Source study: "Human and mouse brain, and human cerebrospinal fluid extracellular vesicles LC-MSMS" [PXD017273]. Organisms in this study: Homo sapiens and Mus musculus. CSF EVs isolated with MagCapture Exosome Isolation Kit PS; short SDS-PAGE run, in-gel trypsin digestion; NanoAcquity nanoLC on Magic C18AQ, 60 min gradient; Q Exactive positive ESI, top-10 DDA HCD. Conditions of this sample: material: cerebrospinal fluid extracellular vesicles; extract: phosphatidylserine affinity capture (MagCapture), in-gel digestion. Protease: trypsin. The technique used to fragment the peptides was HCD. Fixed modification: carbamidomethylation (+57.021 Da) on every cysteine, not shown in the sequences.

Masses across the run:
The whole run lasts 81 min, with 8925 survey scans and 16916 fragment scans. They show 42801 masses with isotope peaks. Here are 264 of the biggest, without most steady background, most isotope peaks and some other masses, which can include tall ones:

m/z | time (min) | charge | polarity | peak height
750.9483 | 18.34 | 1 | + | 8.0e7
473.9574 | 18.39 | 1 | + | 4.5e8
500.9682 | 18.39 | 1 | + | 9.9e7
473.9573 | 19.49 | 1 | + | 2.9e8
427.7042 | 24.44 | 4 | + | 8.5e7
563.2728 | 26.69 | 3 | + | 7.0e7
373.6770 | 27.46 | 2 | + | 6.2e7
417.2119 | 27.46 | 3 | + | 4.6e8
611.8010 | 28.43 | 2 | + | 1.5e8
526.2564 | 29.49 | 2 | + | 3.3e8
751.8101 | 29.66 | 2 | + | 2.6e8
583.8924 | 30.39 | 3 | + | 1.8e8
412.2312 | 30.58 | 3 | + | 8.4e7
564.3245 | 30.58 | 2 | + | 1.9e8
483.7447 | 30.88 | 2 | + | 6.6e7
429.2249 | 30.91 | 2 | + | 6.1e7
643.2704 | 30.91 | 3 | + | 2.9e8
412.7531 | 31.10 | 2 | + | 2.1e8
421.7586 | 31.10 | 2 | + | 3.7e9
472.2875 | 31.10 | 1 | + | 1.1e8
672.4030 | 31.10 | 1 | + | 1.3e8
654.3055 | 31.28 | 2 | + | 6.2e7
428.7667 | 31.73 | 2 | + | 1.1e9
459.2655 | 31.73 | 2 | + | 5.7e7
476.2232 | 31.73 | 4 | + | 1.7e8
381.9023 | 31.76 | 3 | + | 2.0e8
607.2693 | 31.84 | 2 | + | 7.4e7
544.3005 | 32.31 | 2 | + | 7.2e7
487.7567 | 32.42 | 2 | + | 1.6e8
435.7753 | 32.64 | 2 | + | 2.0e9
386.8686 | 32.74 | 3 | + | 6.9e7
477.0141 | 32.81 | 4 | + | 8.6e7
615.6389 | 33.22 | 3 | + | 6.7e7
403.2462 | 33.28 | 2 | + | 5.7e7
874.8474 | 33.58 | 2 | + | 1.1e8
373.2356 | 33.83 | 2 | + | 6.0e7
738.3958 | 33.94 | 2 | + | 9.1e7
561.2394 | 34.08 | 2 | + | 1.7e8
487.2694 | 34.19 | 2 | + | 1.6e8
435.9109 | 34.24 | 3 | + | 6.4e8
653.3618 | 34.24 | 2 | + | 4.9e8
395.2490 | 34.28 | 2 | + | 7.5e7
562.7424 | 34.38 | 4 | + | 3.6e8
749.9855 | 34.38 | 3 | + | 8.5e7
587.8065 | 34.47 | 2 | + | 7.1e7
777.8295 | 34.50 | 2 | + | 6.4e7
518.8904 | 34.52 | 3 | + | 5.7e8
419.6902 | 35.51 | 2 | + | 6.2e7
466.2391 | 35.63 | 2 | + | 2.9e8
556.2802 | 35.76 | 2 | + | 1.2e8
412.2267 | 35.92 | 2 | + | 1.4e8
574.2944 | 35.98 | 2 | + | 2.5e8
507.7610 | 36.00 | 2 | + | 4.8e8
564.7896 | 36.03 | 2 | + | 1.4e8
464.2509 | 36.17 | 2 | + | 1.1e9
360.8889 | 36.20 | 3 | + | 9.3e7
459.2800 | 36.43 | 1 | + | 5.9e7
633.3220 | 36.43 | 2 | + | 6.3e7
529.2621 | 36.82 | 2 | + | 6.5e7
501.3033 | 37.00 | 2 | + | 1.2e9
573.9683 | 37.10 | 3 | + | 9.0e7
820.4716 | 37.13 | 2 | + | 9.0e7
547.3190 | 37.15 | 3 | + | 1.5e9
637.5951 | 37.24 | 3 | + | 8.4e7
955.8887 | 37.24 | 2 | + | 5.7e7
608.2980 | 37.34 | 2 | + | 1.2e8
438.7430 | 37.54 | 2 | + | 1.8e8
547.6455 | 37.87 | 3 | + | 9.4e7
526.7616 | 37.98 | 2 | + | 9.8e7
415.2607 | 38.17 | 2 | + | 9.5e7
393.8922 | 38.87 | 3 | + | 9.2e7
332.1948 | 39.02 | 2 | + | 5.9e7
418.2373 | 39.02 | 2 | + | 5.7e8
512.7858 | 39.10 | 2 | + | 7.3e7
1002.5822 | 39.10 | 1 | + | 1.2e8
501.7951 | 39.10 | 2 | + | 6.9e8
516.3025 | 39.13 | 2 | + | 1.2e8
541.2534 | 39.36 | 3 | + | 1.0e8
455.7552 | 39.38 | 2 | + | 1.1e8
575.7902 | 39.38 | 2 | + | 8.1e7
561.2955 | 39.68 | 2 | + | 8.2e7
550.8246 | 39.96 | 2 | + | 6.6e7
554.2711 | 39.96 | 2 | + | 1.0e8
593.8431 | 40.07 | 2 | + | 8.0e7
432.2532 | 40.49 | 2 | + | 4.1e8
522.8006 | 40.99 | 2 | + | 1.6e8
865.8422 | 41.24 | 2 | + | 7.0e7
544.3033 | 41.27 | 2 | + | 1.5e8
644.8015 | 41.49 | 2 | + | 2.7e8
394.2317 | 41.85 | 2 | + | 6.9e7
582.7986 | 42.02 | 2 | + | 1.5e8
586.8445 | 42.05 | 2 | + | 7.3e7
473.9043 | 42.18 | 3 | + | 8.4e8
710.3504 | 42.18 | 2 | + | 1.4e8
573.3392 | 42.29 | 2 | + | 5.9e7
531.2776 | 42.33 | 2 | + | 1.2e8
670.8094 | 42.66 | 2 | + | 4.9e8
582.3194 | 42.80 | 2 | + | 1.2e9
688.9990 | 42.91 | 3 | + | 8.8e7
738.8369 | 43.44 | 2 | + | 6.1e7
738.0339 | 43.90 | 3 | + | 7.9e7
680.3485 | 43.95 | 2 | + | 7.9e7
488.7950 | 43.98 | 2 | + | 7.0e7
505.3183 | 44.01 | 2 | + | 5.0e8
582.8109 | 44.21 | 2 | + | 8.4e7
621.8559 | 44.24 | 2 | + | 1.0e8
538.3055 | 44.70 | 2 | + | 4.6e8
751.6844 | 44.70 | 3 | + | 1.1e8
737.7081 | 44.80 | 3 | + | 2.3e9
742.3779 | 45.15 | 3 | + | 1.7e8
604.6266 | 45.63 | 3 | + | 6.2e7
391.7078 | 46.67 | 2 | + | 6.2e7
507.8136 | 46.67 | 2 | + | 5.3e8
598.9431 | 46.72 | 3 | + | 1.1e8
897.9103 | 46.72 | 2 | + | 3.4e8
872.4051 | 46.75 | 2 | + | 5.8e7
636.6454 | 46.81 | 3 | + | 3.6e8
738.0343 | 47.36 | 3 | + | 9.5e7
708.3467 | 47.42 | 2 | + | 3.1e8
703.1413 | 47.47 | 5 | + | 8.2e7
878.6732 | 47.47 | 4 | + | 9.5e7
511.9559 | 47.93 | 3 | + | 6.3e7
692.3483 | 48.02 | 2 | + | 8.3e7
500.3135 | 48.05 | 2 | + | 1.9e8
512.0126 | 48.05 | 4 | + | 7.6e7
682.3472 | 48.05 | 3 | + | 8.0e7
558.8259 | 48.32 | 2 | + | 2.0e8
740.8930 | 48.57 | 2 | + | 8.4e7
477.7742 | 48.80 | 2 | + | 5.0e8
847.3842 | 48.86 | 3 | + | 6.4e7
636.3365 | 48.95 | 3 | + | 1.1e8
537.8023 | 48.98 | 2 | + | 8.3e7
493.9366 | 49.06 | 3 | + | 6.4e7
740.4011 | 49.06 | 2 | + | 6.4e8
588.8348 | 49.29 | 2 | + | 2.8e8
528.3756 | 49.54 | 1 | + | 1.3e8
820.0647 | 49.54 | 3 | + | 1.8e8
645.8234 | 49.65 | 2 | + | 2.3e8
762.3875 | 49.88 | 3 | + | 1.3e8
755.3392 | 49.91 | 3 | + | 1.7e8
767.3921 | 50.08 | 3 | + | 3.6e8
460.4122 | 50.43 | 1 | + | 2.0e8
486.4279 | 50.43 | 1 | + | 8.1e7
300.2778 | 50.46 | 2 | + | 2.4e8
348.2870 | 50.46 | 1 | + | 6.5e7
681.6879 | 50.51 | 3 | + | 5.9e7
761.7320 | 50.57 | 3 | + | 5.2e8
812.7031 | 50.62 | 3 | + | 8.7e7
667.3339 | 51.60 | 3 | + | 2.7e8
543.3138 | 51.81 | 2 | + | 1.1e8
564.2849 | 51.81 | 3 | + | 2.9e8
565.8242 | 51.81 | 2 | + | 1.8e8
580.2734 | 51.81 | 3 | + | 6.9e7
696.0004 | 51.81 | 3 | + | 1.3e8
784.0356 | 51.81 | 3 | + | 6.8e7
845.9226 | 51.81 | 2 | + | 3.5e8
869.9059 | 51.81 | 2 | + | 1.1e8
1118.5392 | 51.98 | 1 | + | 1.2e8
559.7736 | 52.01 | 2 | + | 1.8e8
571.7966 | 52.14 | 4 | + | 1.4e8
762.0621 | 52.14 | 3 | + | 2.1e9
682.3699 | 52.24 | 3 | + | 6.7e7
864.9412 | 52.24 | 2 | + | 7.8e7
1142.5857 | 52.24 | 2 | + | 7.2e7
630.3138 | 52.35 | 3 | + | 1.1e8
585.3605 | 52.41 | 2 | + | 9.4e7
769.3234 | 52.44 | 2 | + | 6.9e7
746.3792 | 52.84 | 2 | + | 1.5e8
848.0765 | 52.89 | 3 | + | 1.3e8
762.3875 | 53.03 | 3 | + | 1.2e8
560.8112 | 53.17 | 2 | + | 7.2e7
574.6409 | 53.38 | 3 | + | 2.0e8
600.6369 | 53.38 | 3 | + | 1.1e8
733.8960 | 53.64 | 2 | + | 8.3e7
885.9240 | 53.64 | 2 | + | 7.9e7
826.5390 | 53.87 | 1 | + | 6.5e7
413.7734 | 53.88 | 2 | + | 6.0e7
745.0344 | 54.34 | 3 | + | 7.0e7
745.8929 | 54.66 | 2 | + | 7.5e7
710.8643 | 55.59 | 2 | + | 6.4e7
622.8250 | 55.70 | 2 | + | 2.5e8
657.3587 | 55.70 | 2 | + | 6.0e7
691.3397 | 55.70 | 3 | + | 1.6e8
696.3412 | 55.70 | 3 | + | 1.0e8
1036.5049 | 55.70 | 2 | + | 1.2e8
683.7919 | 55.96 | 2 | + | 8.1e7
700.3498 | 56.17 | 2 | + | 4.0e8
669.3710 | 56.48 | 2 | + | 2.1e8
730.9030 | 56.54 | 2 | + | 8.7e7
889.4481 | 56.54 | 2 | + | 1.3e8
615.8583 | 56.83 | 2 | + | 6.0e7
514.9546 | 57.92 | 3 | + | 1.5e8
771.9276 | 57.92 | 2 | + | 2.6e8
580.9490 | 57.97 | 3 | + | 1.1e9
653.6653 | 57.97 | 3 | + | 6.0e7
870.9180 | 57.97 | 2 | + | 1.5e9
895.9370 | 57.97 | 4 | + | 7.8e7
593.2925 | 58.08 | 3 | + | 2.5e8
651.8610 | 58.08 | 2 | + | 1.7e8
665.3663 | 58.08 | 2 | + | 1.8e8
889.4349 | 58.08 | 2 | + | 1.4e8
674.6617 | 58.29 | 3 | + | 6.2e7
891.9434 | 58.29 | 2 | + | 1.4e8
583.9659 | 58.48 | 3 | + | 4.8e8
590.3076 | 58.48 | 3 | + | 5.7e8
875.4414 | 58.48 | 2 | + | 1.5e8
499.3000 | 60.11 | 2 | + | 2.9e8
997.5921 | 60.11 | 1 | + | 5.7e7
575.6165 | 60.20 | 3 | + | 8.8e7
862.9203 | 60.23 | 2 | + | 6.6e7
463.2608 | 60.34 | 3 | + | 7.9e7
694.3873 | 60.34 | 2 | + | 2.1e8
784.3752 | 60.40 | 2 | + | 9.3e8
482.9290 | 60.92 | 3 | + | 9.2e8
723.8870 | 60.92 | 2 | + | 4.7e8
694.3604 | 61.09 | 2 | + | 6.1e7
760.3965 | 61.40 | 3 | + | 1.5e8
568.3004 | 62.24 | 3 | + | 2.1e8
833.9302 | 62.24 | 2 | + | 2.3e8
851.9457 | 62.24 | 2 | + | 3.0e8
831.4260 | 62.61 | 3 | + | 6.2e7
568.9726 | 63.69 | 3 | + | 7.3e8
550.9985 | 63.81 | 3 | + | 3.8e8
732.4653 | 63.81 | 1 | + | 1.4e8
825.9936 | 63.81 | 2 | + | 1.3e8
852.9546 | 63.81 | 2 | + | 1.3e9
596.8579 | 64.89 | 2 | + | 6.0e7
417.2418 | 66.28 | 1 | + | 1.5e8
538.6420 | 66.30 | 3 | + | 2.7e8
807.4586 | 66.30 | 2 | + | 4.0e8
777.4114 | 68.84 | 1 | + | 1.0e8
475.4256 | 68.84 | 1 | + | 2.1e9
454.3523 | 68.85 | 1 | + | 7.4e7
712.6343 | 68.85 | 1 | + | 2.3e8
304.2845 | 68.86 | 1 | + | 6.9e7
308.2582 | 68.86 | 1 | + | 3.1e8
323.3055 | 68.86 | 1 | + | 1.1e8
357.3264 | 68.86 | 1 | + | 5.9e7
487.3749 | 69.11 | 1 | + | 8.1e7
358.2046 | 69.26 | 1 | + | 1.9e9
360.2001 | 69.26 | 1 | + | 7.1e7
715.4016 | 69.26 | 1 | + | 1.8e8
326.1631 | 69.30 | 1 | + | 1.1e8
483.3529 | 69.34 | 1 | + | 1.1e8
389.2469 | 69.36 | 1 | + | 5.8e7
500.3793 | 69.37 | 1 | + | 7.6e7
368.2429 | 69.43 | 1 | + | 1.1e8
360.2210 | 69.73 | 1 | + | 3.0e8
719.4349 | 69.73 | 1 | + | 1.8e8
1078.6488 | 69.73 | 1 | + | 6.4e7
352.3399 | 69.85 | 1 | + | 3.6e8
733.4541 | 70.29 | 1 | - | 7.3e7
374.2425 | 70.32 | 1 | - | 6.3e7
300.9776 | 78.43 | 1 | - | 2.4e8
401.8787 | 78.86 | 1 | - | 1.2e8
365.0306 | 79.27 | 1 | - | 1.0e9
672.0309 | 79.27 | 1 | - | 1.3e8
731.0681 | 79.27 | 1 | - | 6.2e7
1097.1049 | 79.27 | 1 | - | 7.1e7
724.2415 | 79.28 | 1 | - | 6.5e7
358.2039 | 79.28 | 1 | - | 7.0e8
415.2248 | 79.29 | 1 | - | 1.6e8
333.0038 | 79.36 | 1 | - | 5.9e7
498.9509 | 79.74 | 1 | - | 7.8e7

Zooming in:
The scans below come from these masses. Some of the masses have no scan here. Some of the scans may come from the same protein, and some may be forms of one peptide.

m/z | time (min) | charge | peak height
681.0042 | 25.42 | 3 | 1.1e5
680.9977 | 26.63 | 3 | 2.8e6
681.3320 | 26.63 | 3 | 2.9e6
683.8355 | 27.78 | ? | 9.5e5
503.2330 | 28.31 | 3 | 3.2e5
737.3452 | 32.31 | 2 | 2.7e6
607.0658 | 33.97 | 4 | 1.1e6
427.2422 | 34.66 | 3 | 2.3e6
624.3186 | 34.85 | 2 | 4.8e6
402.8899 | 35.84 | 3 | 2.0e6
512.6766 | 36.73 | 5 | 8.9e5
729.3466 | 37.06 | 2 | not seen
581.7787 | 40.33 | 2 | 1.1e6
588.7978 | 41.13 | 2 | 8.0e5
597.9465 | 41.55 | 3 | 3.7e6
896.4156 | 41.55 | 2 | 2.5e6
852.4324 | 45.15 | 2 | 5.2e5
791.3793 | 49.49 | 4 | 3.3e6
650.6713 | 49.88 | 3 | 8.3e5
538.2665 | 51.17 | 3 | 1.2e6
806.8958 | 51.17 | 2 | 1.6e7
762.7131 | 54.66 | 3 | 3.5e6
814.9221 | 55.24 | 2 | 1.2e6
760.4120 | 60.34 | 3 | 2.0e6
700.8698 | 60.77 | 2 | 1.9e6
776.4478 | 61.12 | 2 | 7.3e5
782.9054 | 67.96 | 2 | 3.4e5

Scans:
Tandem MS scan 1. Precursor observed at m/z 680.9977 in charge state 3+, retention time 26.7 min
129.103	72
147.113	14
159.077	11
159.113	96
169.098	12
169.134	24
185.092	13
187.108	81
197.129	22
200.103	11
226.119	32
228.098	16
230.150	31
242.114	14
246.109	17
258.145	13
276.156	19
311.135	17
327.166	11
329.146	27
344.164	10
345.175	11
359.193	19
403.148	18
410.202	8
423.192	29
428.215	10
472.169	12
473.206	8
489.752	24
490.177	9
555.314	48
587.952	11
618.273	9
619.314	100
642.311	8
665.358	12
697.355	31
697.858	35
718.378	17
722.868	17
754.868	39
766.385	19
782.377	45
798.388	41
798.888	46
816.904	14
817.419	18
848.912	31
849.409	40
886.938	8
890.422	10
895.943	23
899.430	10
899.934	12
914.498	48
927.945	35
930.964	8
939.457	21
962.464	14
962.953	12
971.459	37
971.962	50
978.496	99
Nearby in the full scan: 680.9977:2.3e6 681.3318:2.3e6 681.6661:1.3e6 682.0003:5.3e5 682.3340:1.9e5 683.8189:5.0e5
Proposed sequence: VSGTTSN(+0.98)GETKPVYPVM(+15.99)EK
Match confidence: 98%
Source protein: Sodium- and chloride-dependent GABA transporter 2 (SLC6A13, Q9NSD5)
Interpreted peaks:
129.103  y1-H2O
147.113  y1
159.077  int. GT
159.113  a2
169.098  b2-H2O
169.134  int. PV-CO
187.108  b2
197.129  int. PV
226.119  b3-H2O
228.098  int. SGT-H2O
230.150  int. TK
246.109  int. SGT
258.145  y2-H2O
276.156  y2
327.166  b4-H2O
344.164  int. PVM(+15.99)
345.175  b4
359.193  y3-CH4SO
403.148  int. N(+0.98)GET
423.192  y3
428.215  b5-H2O
473.206  int. PVM(+15.99)E
489.752  y8^2
555.314  y5-CH4SO
619.314  y5
665.358  y12-CH4SO^2
697.355  y12^2
697.858  y12^2+i
718.378  y6-CH4SO
722.868  y13-CH4SO^2
754.868  y13^2
766.385  y14-CH4SO^2
782.377  y6
798.388  y14^2
798.888  y14^2+i
848.912  y15^2
849.409  y15^2+i
890.422  y16-H2O^2
895.943  y17-CH4SO^2
899.430  y16^2
899.934  y16^2+i
914.498  y8-CH4SO
927.945  y17^2
939.457  y18-CH4SO^2
962.464  y18-H2O^2
962.953  y18-NH3^2
971.459  y18^2
971.962  y18^2+i
978.496  y8

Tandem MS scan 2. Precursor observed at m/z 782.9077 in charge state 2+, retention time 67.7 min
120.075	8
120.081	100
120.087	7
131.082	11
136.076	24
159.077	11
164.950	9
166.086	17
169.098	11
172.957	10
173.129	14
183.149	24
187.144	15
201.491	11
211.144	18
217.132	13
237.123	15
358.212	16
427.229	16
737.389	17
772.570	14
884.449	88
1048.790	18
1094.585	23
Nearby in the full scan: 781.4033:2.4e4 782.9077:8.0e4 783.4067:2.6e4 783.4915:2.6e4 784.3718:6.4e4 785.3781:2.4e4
Proposed sequence: unassigned

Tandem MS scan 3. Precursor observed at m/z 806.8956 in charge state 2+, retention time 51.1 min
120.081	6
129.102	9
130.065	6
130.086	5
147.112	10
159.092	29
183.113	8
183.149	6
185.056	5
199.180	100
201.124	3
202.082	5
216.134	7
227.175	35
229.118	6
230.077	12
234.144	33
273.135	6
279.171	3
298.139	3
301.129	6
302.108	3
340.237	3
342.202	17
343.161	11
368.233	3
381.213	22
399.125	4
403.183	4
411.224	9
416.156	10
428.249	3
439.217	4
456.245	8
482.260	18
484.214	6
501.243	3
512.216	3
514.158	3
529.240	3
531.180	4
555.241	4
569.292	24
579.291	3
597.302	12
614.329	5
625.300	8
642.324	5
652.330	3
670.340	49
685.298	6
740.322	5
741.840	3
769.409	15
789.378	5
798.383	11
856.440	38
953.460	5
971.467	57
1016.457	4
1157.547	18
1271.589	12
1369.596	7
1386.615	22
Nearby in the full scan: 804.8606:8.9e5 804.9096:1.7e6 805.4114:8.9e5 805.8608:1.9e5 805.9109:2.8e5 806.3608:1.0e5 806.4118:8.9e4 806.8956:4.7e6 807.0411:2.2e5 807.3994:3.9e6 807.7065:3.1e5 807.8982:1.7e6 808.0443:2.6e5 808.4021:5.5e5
Proposed sequence: LLDNWDSVTSTFSK
Match confidence: 99%
Source protein: Apolipoprotein A-I (APOA1, P02647)
Interpreted peaks:
120.081  Imm-F
129.102  y1-H2O
130.086  y1-NH3
147.112  y1
159.092  Imm-W
183.113  int. VT-H2O
199.180  a2
201.124  int. VT
202.082  int. DN-CO
216.134  y2-H2O
227.175  b2
229.118  int. LD
230.077  int. DN
234.144  y2
273.135  int. NW-CO
301.129  int. NW
342.202  b3
343.161  int. LDN
381.213  y3
403.183  int. DSVT
416.156  int. DNW
428.249  a4
439.217  b4-NH3
456.245  b4
482.260  y4
529.240  int. LDNW
531.180  int. DNWD
569.292  y5
614.329  a5
625.300  b5-NH3
642.324  b5
652.330  y6-H2O
670.340  y6
685.298  y12-NH3^2
740.322  b6-NH3
741.840  y13-NH3^2
769.409  y7
798.383  parent-NH3^2
856.440  y8
953.460  y9-H2O
971.467  y9
1157.547  y10
1271.589  y11
1369.596  y12-NH3
1386.615  y12

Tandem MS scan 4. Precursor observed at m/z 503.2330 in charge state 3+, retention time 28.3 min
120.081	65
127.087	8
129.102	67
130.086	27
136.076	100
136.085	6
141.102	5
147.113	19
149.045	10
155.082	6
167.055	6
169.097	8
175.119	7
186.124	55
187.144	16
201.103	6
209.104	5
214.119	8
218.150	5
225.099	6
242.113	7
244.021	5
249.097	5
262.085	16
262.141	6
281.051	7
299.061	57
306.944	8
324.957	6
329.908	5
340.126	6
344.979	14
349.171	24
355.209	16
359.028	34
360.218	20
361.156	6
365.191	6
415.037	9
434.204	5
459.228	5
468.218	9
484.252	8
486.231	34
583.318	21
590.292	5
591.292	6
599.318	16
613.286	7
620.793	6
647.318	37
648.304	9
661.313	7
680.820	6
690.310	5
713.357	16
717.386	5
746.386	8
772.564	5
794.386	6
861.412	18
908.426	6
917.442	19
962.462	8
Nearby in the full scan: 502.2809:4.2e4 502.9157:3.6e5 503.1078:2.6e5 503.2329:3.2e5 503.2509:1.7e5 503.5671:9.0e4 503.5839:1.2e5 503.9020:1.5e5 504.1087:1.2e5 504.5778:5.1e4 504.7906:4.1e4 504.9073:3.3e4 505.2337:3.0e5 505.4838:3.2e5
Proposed sequence: NVM(+15.99)NATDYVEHAK
Match confidence: 99%
Source protein: Syntaxin-2 (STX2, P32856)
Interpreted peaks:
129.102  y1-H2O
130.086  y1-NH3
136.076  Imm-Y
147.113  y1
186.124  a2
214.119  b2
218.150  y2
355.209  y3
361.156  b3
484.252  y4
583.318  y5
746.386  y6
861.412  y7
962.462  y8
Probable co-eluting peptide: KGPSGYGFNLHSDK (3+, m/z 502.92): y2 262.141, y3 349.171, y4 486.231, b6 590.292, y5 599.318, b7 647.318, y6 713.357, b8 794.386, b9 908.426

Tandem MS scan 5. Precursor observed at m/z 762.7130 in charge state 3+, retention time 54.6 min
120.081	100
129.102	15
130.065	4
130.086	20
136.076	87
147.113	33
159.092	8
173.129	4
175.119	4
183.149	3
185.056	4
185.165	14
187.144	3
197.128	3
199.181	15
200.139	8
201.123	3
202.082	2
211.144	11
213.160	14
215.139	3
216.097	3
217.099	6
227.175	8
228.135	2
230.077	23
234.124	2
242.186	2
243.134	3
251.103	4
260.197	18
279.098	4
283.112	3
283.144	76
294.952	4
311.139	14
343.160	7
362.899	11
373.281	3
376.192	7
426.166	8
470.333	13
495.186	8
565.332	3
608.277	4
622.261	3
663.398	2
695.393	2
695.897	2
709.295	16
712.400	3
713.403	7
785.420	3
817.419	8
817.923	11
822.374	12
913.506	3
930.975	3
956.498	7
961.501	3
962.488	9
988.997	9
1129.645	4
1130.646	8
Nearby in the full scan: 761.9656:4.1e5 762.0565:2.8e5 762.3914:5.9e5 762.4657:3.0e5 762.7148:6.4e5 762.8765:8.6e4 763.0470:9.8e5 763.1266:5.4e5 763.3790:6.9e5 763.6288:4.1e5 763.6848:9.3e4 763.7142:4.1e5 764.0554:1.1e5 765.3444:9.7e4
Proposed sequence: FYDNIEDM(+15.99)IGYRPWPLIK
Match confidence: 99%
Source protein: Sodium- and chloride-dependent GABA transporter 2 (SLC6A13, Q9NSD5)
Interpreted peaks:
120.081  Imm-F
129.102  y1-H2O
130.086  y1-NH3
136.076  Imm-Y
147.113  y1
159.092  Imm-W
183.149  int. PL-CO
187.144  y3^2
199.181  int. LI-CO
200.139  int. NI-CO
202.082  int. DN-CO
211.144  int. PL
215.139  int. IE-CO
227.175  int. LI
228.135  int. NI
230.077  int. DN
242.186  y2-H2O
243.134  int. IE
251.103  int. YD-CO
260.197  y2
279.098  int. YD
283.144  a2
311.139  b2
343.160  int. DNI
373.281  y3
426.166  b3
470.333  y4
565.332  y9^2
695.393  y11^2
695.897  y11^2+i
785.420  y13-CH4SO^2
817.419  y13^2
817.923  y13^2+i
1129.645  y9
Probable co-eluting peptide: VLYDAEISQIHQSVTDTNVILSMDNSR (4+, m/z 762.88): y1 175.119, b2 213.160, y3 376.192, y5 622.261, y6 709.295, y7 822.374

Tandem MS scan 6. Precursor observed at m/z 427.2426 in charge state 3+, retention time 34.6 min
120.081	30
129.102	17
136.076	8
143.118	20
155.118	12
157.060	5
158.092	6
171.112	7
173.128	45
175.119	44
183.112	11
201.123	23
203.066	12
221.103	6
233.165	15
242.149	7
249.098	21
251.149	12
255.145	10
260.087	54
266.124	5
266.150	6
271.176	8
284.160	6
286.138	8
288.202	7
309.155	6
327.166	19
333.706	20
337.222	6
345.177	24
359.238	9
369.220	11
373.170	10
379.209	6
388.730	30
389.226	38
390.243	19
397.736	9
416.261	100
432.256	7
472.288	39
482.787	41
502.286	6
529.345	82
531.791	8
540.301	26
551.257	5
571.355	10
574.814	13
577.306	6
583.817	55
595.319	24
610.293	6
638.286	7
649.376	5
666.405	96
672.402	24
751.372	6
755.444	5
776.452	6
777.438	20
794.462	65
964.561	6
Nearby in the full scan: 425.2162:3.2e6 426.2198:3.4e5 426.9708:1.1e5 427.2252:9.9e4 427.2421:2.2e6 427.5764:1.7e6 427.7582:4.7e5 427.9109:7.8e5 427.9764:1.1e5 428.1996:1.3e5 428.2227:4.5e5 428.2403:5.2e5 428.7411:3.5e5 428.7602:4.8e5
Proposed sequence: ISDGIQHLGALR
Match confidence: 99%
Source protein: Sodium- and chloride-dependent GABA transporter 2 (SLC6A13, Q9NSD5)
Interpreted peaks:
143.118  int. GI-CO
158.092  y1-NH3
171.112  int. GI
173.128  a2
175.119  y1
183.112  b2-H2O
201.123  b2
203.066  int. SD
242.149  int. IQ
251.149  int. HL
260.087  int. SDG
266.124  int. QH
271.176  y2-NH3
286.138  int. DGI
288.202  y2
333.706  y6^2
345.177  a4
359.238  y3
373.170  b4
379.209  int. IQH
389.226  y7-NH3^2
397.736  y7^2
416.261  y4
482.787  y9^2
529.345  y5
531.791  y10-NH3^2
540.301  y10^2
574.814  y11-H2O^2
583.817  y11^2
649.376  y6-NH3
666.405  y6
751.372  b7
777.438  y7-NH3
794.462  y7
964.561  y9

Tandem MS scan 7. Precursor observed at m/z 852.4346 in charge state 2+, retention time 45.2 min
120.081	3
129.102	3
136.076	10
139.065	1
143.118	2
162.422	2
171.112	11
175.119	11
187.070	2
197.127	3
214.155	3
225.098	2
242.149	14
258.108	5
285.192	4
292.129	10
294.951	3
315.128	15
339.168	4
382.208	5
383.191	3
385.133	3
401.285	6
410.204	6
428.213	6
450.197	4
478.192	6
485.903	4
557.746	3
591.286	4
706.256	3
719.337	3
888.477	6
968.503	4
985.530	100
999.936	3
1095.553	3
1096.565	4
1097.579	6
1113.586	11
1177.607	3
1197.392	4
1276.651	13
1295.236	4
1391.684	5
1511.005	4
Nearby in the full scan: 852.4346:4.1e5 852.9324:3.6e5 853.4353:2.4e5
Proposed sequence: IGAADYQPTE(+14.02)QDILR
Match confidence: 80%
Source protein: Guanine nucleotide-binding protein G(o) subunit alpha (GNAO1, P09471), if the peptide is right
Interpreted peaks:
136.076  Imm-Y
143.118  a2
171.112  b2
175.119  y1
187.070  int. AD
214.155  a3
242.149  b3
258.108  int. AAD
292.129  int. YQ
315.128  int. GAAD
401.285  y3
410.204  b5-H2O
428.213  b5
478.192  int. ADYQ
719.337  b7
888.477  y7
968.503  y8-NH3
985.530  y8
1096.565  y9-NH3
1113.586  y9
1276.651  y10
1391.684  y11

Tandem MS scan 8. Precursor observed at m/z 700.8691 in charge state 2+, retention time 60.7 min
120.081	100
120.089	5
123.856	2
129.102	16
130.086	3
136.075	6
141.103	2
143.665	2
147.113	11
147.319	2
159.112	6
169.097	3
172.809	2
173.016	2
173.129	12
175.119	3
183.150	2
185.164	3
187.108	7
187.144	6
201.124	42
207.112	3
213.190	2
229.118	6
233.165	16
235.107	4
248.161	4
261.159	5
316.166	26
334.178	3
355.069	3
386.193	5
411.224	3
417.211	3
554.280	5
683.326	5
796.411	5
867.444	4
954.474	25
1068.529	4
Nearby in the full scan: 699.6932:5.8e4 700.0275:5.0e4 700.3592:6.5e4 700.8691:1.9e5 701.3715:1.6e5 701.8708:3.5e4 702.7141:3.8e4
Proposed sequence: VSFLSALEE(+14.02)YTK
Match confidence: 85%
Source protein: Apolipoprotein A-I (APOA1, P02647)
Interpreted peaks:
120.081  Imm-F
129.102  y1-H2O
130.086  y1-NH3
136.075  Imm-Y
147.113  y1
159.112  a2
169.097  b2-H2O
173.129  int. LS-CO
187.108  b2
201.124  int. LS
207.112  int. SF-CO
233.165  int. FL-CO
235.107  int. SF
248.161  y2
261.159  int. FL
316.166  b3-H2O
334.178  b3
386.193  int. LEE(+14.02)
411.224  y3
554.280  y4
683.326  y5
796.411  y6
867.444  y7
954.474  y8

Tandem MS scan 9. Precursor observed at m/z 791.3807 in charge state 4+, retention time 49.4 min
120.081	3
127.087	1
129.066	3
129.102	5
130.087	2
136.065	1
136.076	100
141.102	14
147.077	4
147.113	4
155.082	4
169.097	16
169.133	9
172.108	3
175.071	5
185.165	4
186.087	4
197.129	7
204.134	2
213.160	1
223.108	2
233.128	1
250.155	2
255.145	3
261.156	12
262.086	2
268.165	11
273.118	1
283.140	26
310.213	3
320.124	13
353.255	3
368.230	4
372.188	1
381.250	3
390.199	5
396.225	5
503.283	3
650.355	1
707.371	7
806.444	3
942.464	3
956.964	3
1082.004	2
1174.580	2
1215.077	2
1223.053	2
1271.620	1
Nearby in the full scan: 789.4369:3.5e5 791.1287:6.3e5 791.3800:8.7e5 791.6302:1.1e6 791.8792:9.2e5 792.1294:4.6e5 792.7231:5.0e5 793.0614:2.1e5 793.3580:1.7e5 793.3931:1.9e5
Proposed sequence: not identified

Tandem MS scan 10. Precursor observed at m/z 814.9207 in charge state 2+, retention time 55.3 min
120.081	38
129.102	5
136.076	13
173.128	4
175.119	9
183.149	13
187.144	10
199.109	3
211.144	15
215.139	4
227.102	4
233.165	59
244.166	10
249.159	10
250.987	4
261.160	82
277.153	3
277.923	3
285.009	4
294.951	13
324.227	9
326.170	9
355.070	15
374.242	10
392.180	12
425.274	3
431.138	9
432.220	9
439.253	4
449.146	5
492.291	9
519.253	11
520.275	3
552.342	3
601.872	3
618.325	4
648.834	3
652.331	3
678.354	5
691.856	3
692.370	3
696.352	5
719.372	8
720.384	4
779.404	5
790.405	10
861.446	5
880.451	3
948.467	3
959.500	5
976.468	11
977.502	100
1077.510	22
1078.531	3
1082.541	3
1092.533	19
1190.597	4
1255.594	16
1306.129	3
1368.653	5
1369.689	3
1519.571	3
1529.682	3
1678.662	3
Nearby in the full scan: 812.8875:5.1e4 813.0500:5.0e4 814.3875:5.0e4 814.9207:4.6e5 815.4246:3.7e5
Proposed sequence: LFIYN(+0.98)PTTGEFLGR
Match confidence: 99%
Source protein: Sodium/potassium-transporting ATPase subunit beta-3 (ATP1B3, P54709)
Interpreted peaks:
120.081  Imm-F
136.076  Imm-Y
175.119  y1
199.109  int. PT
233.165  a2
249.159  int. IY-CO
261.160  b2
277.153  int. IY
374.242  b3
392.180  int. IYN(+0.98)
432.220  y8-NH3^2
492.291  y4
652.331  b5
678.354  y6
779.404  y7
880.451  y8
959.500  y9-H2O
977.502  y9
1092.533  y10
1255.594  y11

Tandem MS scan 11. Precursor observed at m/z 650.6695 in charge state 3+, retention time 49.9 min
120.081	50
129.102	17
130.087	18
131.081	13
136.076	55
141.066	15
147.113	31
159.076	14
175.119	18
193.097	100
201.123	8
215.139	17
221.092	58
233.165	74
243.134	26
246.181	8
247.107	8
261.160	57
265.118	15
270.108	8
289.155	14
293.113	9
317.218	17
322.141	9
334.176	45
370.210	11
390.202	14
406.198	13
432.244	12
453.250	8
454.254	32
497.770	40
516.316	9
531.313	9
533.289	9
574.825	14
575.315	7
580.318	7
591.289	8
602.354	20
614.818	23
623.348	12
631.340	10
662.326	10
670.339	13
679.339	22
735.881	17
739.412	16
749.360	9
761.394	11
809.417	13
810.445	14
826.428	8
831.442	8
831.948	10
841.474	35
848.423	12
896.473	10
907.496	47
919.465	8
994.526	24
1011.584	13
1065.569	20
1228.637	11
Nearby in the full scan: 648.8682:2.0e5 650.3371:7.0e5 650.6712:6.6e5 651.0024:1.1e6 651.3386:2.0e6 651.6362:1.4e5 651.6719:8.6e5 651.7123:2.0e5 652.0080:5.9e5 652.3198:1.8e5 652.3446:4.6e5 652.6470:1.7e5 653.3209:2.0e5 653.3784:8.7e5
Proposed sequence: GTEDITSPHGIPLDLLDR via the M+1 peak
Match confidence: 90%
Interpreted peaks:
131.081  a2
141.066  b2-H2O
159.076  b2
175.119  y1
270.108  b3-H2O
516.316  y4
574.825  y10^2
623.348  y11^2
631.340  y5
831.442  y15^2
831.948  y15^2+i
841.474  y7
1011.584  y9

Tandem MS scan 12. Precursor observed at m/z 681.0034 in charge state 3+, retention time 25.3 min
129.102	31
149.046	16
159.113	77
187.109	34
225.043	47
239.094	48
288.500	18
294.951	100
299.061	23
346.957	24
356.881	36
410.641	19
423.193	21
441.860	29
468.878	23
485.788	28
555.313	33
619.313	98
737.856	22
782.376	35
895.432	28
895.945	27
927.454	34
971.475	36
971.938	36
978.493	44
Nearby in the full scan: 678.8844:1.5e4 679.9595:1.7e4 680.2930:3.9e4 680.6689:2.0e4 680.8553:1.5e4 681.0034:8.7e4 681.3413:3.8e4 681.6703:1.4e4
Proposed sequence: VSGTTSNGETKPVYPVM(+15.99)EK via the M+1 peak
Match confidence: 90%
Source protein: Sodium- and chloride-dependent GABA transporter 2 (SLC6A13, Q9NSD5)
Interpreted peaks:
129.102  y1-H2O
159.113  a2
187.109  b2
423.193  y3
555.313  y5-CH4SO
619.313  y5
782.376  y6
927.454  y17^2
978.493  y8

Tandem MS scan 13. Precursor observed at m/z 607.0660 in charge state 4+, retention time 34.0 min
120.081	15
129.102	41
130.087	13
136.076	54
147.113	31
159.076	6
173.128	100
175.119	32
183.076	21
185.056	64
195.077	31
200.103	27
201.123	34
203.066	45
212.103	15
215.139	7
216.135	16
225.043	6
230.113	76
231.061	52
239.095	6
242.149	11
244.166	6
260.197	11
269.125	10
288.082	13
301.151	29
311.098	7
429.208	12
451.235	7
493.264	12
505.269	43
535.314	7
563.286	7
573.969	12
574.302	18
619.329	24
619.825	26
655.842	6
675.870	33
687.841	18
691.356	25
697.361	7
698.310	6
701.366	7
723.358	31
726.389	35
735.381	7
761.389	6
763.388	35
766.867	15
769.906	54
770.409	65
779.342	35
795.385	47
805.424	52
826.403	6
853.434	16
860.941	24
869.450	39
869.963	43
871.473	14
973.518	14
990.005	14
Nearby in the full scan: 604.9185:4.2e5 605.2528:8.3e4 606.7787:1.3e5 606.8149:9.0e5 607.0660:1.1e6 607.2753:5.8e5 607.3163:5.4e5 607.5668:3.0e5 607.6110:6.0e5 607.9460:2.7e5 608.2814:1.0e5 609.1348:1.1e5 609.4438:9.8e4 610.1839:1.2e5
Proposed sequence: TQAQTRQASTLIDRPAPHFER via the M+2 peak
Match confidence: 75%
Could also be: TQAQ(+0.98)TRQASTLIDRPAPHFER via the M+1 peak (10%); TQAQTRQ(+0.98)ASTLIDRPAPHFER via the M+1 peak (5%)
A deamidated peptide is hard to tell from a heavier isotope of the unmodified one.
Source protein: Band 4.1-like protein 2 (EPB41L2, O43491)
Interpreted peaks under the best match:
120.081  Imm-F
175.119  y1
212.103  b2-H2O
230.113  b2
301.151  b3
429.208  b4
451.235  y3
505.269  y8^2
619.329  y10^2
619.825  y10^2+i
675.870  y11^2
726.389  y12^2
761.389  y13-NH3^2
769.906  y13^2
770.409  y13^2+i
805.424  y14^2
853.434  y7
860.941  b16-H2O^2
869.450  y15^2
869.963  b16^2

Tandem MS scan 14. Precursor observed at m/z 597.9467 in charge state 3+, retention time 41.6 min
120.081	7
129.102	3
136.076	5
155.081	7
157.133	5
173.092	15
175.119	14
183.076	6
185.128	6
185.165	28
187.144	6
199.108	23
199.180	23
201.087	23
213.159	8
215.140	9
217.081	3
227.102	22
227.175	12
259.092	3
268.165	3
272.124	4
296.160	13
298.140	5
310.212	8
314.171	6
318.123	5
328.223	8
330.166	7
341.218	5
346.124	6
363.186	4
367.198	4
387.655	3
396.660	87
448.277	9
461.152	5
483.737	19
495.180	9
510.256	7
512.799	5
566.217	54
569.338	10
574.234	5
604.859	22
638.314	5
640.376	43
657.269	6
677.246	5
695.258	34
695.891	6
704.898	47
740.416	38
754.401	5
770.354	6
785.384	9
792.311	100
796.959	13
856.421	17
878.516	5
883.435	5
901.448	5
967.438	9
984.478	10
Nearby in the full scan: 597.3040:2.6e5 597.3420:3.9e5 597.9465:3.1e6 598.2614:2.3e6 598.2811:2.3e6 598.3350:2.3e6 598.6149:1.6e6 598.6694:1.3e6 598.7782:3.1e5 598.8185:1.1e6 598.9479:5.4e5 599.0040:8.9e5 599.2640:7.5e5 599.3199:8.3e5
Proposed sequence: LLTLDSEEVPEACCR
Match confidence: 99%
Source protein: Tetraspanin-18 (TSPAN18, Q96SJ8)
Interpreted peaks:
173.092  int. EA-CO
175.119  y1
183.076  int. EA-H2O
187.144  int. LT-CO
199.108  int. PE-CO
199.180  a2
201.087  int. EA
215.140  int. LT
217.081  int. SE
227.102  int. PE
227.175  b2
259.092  int. EE
298.140  int. PEA
310.212  b3-H2O
318.123  y2-NH3
328.223  b3
330.166  int. TLD
346.124  int. SEE
387.655  y6-H2O^2
396.660  y6^2
461.152  int. DSEE
495.180  y3
566.217  y4
677.246  y5-H2O
695.258  y5
754.401  b7-H2O
792.311  y6
883.435  b8-H2O
901.448  b8
Probable co-eluting peptide: LVQAFQFTDK (2+, m/z 598.82): b2 213.159, b3 341.218, y3 363.186, y4 510.256, y5 638.314, y6 785.384, y7 856.421, y8 984.478

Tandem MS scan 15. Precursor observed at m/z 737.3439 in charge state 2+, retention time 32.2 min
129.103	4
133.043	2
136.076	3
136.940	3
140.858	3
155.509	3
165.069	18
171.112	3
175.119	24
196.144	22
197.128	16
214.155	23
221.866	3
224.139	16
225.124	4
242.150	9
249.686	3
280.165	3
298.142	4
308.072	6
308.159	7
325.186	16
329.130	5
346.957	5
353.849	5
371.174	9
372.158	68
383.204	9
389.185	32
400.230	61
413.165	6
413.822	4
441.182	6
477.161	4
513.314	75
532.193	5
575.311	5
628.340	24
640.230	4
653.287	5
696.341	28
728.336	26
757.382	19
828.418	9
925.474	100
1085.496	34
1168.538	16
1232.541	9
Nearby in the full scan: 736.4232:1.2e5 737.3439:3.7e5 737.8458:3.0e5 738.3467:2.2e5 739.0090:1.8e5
Proposed sequence: QLM(+15.99)CPAEDLPQR
Match confidence: 99%
Source protein: Sodium- and chloride-dependent GABA transporter 2 (SLC6A13, Q9NSD5)
Interpreted peaks:
133.043  Imm-C(cam)
175.119  y1
214.155  a2
224.139  b2-H2O
225.124  b2-NH3
242.150  b2
298.142  int. PAE
308.072  int. M(+15.99)C
325.186  b3-CH4SO
329.130  int. CPA
371.174  b3-H2O
372.158  b3-NH3
383.204  y3-NH3
389.185  b3
400.230  y3
413.165  int. PAED
513.314  y4
532.193  b4-NH3
628.340  y5
728.336  parent-H2O^2
757.382  y6
828.418  y7
925.474  y8
1085.496  y9
1168.538  y10-CH4SO
1232.541  y10

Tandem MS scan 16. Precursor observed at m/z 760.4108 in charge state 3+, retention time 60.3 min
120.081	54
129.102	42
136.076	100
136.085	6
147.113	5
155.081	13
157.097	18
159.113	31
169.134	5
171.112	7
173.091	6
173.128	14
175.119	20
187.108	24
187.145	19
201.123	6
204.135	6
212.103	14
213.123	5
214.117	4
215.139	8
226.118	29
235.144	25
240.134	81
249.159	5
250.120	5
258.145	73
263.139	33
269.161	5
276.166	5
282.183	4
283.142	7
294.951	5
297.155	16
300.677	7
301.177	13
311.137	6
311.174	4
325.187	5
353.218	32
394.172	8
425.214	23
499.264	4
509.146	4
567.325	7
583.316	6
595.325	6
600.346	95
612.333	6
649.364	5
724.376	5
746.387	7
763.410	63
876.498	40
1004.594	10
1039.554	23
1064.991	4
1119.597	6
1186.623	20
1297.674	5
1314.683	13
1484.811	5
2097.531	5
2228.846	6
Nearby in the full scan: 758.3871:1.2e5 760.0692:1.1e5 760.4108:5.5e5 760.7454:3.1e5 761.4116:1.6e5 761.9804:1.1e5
Proposed sequence: GVTLPGAAQGIQFYLYPNLTR
Match confidence: 65%
Could also be: GVTLPGAAQGIQFYLYPNITR (35%)
The sequence fits with Ile and with Leu.
Source protein: Sodium- and chloride-dependent GABA transporter 2 (SLC6A13, Q9NSD5)
Interpreted peaks under the best match:
120.081  Imm-F
129.102  a2
136.076  Imm-Y
155.081  int. PG
157.097  b2
171.112  int. GI
173.128  int. VT-CO
175.119  y1
187.145  int. TL-CO
201.123  int. VT
212.103  int. PN
215.139  int. TL
226.118  int. PGA
240.134  b3-H2O
258.145  b3
276.166  y2
283.142  int. FY-CO
297.155  int. PGAA
300.677  y5^2
311.137  int. FY
325.187  int. PNL
353.218  b4-H2O
425.214  int. PGAAQ
583.316  y5-NH3
600.346  y5
649.364  b8-H2O
746.387  y6-NH3
763.410  y6
876.498  y7
1039.554  y8
1186.623  y9
1314.683  y10

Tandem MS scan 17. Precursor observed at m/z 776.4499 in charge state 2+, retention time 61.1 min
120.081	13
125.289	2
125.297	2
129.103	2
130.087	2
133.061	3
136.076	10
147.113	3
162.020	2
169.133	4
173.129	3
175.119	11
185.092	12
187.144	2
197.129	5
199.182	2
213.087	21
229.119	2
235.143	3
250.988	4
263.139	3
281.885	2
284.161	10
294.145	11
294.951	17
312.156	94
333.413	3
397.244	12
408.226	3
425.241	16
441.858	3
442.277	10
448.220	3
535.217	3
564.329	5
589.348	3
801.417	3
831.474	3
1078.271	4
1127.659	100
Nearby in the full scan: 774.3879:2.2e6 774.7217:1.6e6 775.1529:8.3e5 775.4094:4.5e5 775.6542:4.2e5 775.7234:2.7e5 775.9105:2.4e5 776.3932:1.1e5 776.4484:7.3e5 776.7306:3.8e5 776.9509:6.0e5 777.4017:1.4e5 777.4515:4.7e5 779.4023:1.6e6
Proposed sequence: DPVIPSIQLFPGLR
Match confidence: 90%
Source protein: Transforming growth factor beta receptor type 3 (TGFBR3, Q03167)
Interpreted peaks:
120.081  Imm-F
169.133  int. PV-CO
175.119  y1
185.092  a2
197.129  int. PV
213.087  b2
284.161  a3
294.145  b3-H2O
312.156  b3
397.244  a4
425.241  b4
442.277  y4
564.329  y10^2
589.348  y5
1127.659  y10

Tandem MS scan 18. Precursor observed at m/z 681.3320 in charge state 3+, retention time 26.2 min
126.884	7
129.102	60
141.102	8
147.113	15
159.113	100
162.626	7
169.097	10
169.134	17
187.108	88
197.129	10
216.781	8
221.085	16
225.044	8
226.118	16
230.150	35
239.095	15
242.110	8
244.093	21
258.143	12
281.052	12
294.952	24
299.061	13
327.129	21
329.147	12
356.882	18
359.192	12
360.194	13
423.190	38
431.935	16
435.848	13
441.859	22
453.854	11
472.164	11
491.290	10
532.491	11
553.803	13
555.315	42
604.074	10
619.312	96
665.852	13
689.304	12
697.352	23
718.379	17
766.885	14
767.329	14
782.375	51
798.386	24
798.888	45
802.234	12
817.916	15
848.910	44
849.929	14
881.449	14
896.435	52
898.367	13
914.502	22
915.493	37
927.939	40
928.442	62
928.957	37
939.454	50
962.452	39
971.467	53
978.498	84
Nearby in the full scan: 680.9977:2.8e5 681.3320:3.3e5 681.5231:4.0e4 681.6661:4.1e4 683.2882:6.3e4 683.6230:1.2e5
Proposed sequence: VSGTTSN(+0.98)GETKPVYPVM(+15.99)EK via the M+1 peak
Match confidence: 90%
Source protein: Sodium- and chloride-dependent GABA transporter 2 (SLC6A13, Q9NSD5)
Interpreted peaks:
129.102  y1-H2O
147.113  y1
159.113  a2
169.097  b2-H2O
169.134  int. PV-CO
187.108  b2
197.129  int. PV
226.118  b3-H2O
230.150  int. TK
258.143  y2-H2O
359.192  y3-CH4SO
360.194  int. PVY
423.190  y3
553.803  y9^2
555.315  y5-CH4SO
619.312  y5
697.352  y12^2
718.379  y6-CH4SO
782.375  y6
798.386  y14^2
798.888  y14^2+i
848.910  y15^2
881.449  y7
914.502  y8-CH4SO
927.939  y17^2
928.442  y17^2+i
962.452  y18-H2O^2
971.467  y18^2
978.498  y8

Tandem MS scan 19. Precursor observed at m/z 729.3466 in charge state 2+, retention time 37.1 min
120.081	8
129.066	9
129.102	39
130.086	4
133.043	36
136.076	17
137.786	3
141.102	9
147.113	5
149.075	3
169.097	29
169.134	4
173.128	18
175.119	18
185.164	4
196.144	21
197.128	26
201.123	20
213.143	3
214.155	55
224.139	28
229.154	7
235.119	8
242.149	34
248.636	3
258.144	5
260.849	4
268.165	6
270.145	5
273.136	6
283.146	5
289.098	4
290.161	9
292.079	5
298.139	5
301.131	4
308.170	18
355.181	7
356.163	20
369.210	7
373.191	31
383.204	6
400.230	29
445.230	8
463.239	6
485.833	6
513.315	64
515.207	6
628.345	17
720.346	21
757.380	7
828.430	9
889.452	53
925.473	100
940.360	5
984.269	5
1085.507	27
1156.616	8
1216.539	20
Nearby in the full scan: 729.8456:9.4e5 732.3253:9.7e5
Relative to scan 15, this peptide measures about 15.99 Da lighter. Recurring here: scan 15's y1, y3, y4, y5, y6, y7, y8 and y9. Shifted by that mass: scan 15's b3 to 373.191, y10 to 1216.539.
Proposed sequence: QLMCPAEDLPQR
Match confidence: 99%
Source protein: Sodium- and chloride-dependent GABA transporter 2 (SLC6A13, Q9NSD5)
Interpreted peaks:
133.043  Imm-C(cam)
141.102  int. PA-CO
169.097  int. PA
175.119  y1
214.155  a2
224.139  b2-H2O
242.149  b2
292.079  int. MC
298.139  int. PAE
355.181  b3-H2O
356.163  b3-NH3
373.191  b3
383.204  y3-NH3
400.230  y3
463.239  y8^2
513.315  y4
515.207  b4-H2O
628.345  y5
720.346  parent-H2O^2
757.380  y6
828.430  y7
925.473  y8
1085.507  y9
1216.539  y10

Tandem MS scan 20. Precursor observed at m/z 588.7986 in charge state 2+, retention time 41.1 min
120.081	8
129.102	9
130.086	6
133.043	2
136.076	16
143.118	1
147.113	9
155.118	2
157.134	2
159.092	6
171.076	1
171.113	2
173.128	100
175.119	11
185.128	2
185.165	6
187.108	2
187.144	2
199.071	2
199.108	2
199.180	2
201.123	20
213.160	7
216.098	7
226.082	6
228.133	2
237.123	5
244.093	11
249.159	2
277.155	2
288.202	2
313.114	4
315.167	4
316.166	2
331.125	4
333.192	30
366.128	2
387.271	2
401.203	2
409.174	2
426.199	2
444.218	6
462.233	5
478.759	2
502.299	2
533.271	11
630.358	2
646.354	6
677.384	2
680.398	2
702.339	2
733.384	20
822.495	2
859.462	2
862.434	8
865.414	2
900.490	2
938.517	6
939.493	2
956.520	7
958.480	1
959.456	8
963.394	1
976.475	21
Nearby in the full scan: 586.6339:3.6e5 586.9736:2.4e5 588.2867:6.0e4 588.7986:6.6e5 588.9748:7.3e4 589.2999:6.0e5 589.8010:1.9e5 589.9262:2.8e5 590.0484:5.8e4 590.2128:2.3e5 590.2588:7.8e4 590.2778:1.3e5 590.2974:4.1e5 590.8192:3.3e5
Proposed sequence: SLNQ(+0.98)SLAEWK
Match confidence: 99%
Source protein: Sodium/potassium-transporting ATPase subunit beta-3 (ATP1B3, P54709)
Interpreted peaks:
129.102  y1-H2O
130.086  y1-NH3
147.113  y1
157.134  int. LA-CO
159.092  Imm-W
173.128  a2
185.128  int. LA
201.123  b2
216.098  int. NQ(+0.98)-CO
228.133  int. LN
244.093  int. NQ(+0.98)
313.114  int. NQ(+0.98)S-H2O
315.167  b3
316.166  y2-NH3
331.125  int. NQ(+0.98)S
333.192  y2
401.203  int. Q(+0.98)SLA
426.199  b4-H2O
444.218  y3-H2O
462.233  y3
533.271  y4
646.354  y5
733.384  y6
862.434  y7
959.456  y8-NH3
976.475  y8

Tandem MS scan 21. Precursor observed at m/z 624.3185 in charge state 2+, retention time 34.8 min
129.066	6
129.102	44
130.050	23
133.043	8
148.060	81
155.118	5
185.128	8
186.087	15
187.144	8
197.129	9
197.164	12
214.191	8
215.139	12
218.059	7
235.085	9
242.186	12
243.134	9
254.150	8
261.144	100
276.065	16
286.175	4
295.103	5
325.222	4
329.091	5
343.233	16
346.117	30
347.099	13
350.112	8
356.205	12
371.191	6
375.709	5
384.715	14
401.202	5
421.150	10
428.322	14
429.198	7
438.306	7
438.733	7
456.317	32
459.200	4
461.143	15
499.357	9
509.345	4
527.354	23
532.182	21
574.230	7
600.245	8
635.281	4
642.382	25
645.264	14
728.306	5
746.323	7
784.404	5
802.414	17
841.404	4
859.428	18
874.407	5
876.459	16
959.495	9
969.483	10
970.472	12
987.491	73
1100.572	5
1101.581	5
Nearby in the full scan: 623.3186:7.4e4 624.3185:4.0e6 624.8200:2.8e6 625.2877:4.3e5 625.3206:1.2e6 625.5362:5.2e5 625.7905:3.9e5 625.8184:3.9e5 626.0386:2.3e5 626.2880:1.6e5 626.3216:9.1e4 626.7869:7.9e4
Proposed sequence: KITIADCGQLE
Match confidence: 99%
Source protein: Peptidyl-prolyl cis-trans isomerase A (PPIA, P62937)
Interpreted peaks:
130.050  y1-H2O
133.043  Imm-C(cam)
148.060  y1
185.128  int. IA
186.087  int. GQ
187.144  int. IT-CO
197.129  int. IT-H2O
214.191  a2
215.139  int. IT
218.059  int. CG
242.186  b2
243.134  y2-H2O
261.144  y2
276.065  int. DC
286.175  int. TIA
325.222  b3-H2O
343.233  b3
346.117  int. CGQ
347.099  int. ADC
371.191  y3-H2O
401.202  int. TIAD
428.322  a4
429.198  y4-NH3
438.306  b4-H2O
456.317  b4
459.200  int. CGQL
461.143  int. DCGQ
499.357  a5
509.345  b5-H2O
527.354  b5
642.382  b6
784.404  b7-H2O
802.414  b7
859.428  b8
959.495  a9
969.483  b9-H2O
970.472  b9-NH3
987.491  b9
1100.572  b10
1101.581  b10+i

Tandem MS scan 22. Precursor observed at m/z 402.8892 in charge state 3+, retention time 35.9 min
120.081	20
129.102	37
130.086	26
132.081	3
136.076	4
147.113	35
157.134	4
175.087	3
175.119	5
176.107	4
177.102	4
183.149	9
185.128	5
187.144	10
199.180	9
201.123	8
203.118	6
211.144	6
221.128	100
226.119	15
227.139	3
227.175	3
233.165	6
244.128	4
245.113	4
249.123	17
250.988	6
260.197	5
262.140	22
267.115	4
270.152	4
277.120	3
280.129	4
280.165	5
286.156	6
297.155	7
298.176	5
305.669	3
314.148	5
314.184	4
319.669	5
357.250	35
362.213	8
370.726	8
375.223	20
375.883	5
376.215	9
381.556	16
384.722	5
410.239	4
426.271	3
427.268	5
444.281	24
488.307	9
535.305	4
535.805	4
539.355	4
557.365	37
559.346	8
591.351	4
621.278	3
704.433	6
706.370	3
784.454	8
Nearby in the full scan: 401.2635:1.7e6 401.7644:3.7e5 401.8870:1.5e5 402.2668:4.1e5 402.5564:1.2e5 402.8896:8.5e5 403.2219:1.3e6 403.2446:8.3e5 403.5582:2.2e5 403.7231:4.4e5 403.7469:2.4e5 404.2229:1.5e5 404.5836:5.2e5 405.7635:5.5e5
Proposed sequence: M(+15.99)FKPQALLDK
Match confidence: 99%
Source protein: Fermitin family homolog 2 (FERMT2, Q96AC1)
Interpreted peaks:
120.081  Imm-F
129.102  y1-H2O
130.086  y1-NH3
147.113  y1
244.128  y2-H2O
245.113  y2-NH3
262.140  y2
267.115  a2
297.155  int. PQA
375.223  y3
381.556  parent-CH4SO^3
410.239  int. PQAL
426.271  int. QALL
488.307  y4
559.346  y5
784.454  y7

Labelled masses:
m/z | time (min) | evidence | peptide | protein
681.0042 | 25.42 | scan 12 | VSGTTSNGETKPVYPVM(+15.99)EK via the M+1 peak | SLC6A13
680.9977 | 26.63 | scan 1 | VSGTTSN(+0.98)GETKPVYPVM(+15.99)EK | SLC6A13
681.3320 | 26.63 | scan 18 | VSGTTSN(+0.98)GETKPVYPVM(+15.99)EK via the M+1 peak | SLC6A13
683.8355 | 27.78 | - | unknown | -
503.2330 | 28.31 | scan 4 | NVM(+15.99)NATDYVEHAK | STX2
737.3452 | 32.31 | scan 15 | QLM(+15.99)CPAEDLPQR | SLC6A13
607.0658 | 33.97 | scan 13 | TQAQTRQASTLIDRPAPHFER via the M+2 peak (uncertain) | EPB41L2
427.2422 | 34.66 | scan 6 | ISDGIQHLGALR | SLC6A13
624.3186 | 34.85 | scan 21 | KITIADCGQLE | PPIA
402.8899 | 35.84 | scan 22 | M(+15.99)FKPQALLDK | FERMT2
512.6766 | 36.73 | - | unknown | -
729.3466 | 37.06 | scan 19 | QLMCPAEDLPQR | SLC6A13
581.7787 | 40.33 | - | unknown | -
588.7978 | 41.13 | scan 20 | SLNQ(+0.98)SLAEWK | ATP1B3
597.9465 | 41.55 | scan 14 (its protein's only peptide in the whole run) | LLTLDSEEVPEACCR | TSPAN18 (rests on one peptide)
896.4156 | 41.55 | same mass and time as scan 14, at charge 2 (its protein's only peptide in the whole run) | LLTLDSEEVPEACCR | TSPAN18 (rests on one peptide)
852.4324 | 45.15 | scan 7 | IGAADYQPTE(+14.02)QDILR (uncertain) | GNAO1, if the peptide is right
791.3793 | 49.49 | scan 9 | unknown | -
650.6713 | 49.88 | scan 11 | GTEDITSPHGIPLDLLDR via the M+1 peak | -
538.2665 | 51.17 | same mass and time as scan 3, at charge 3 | LLDNWDSVTSTFSK | APOA1
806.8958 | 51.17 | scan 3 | LLDNWDSVTSTFSK | APOA1
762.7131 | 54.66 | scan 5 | FYDNIEDM(+15.99)IGYRPWPLIK | SLC6A13
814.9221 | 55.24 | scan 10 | LFIYN(+0.98)PTTGEFLGR | ATP1B3
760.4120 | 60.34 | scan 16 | GVTLPGAAQGIQFYLYPNLTR (I or L uncertain) | SLC6A13
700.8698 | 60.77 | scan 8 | VSFLSALEE(+14.02)YTK | APOA1
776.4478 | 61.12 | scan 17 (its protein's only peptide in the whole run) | DPVIPSIQLFPGLR | TGFBR3 (rests on one peptide)
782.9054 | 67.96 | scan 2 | unknown | -

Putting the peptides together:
- Scans 1, 5, 6, 12, 15, 16, 18 and 19: 5 peptides of Sodium- and chloride-dependent GABA transporter 2 (SLC6A13, Q9NSD5). These scans cover residues 5-23, 194-205, 252-272, 476-493 and 566-577 of its 602 residues.
- Scans 3 and 8: 2 peptides of Apolipoprotein A-I (APOA1, P02647). These scans cover residues 70-83 and 251-262 of its 267 residues.
- Scans 10 and 20: 2 peptides of Sodium/potassium-transporting ATPase subunit beta-3 (ATP1B3, P54709). These scans cover residues 8-31 of its 279 residues.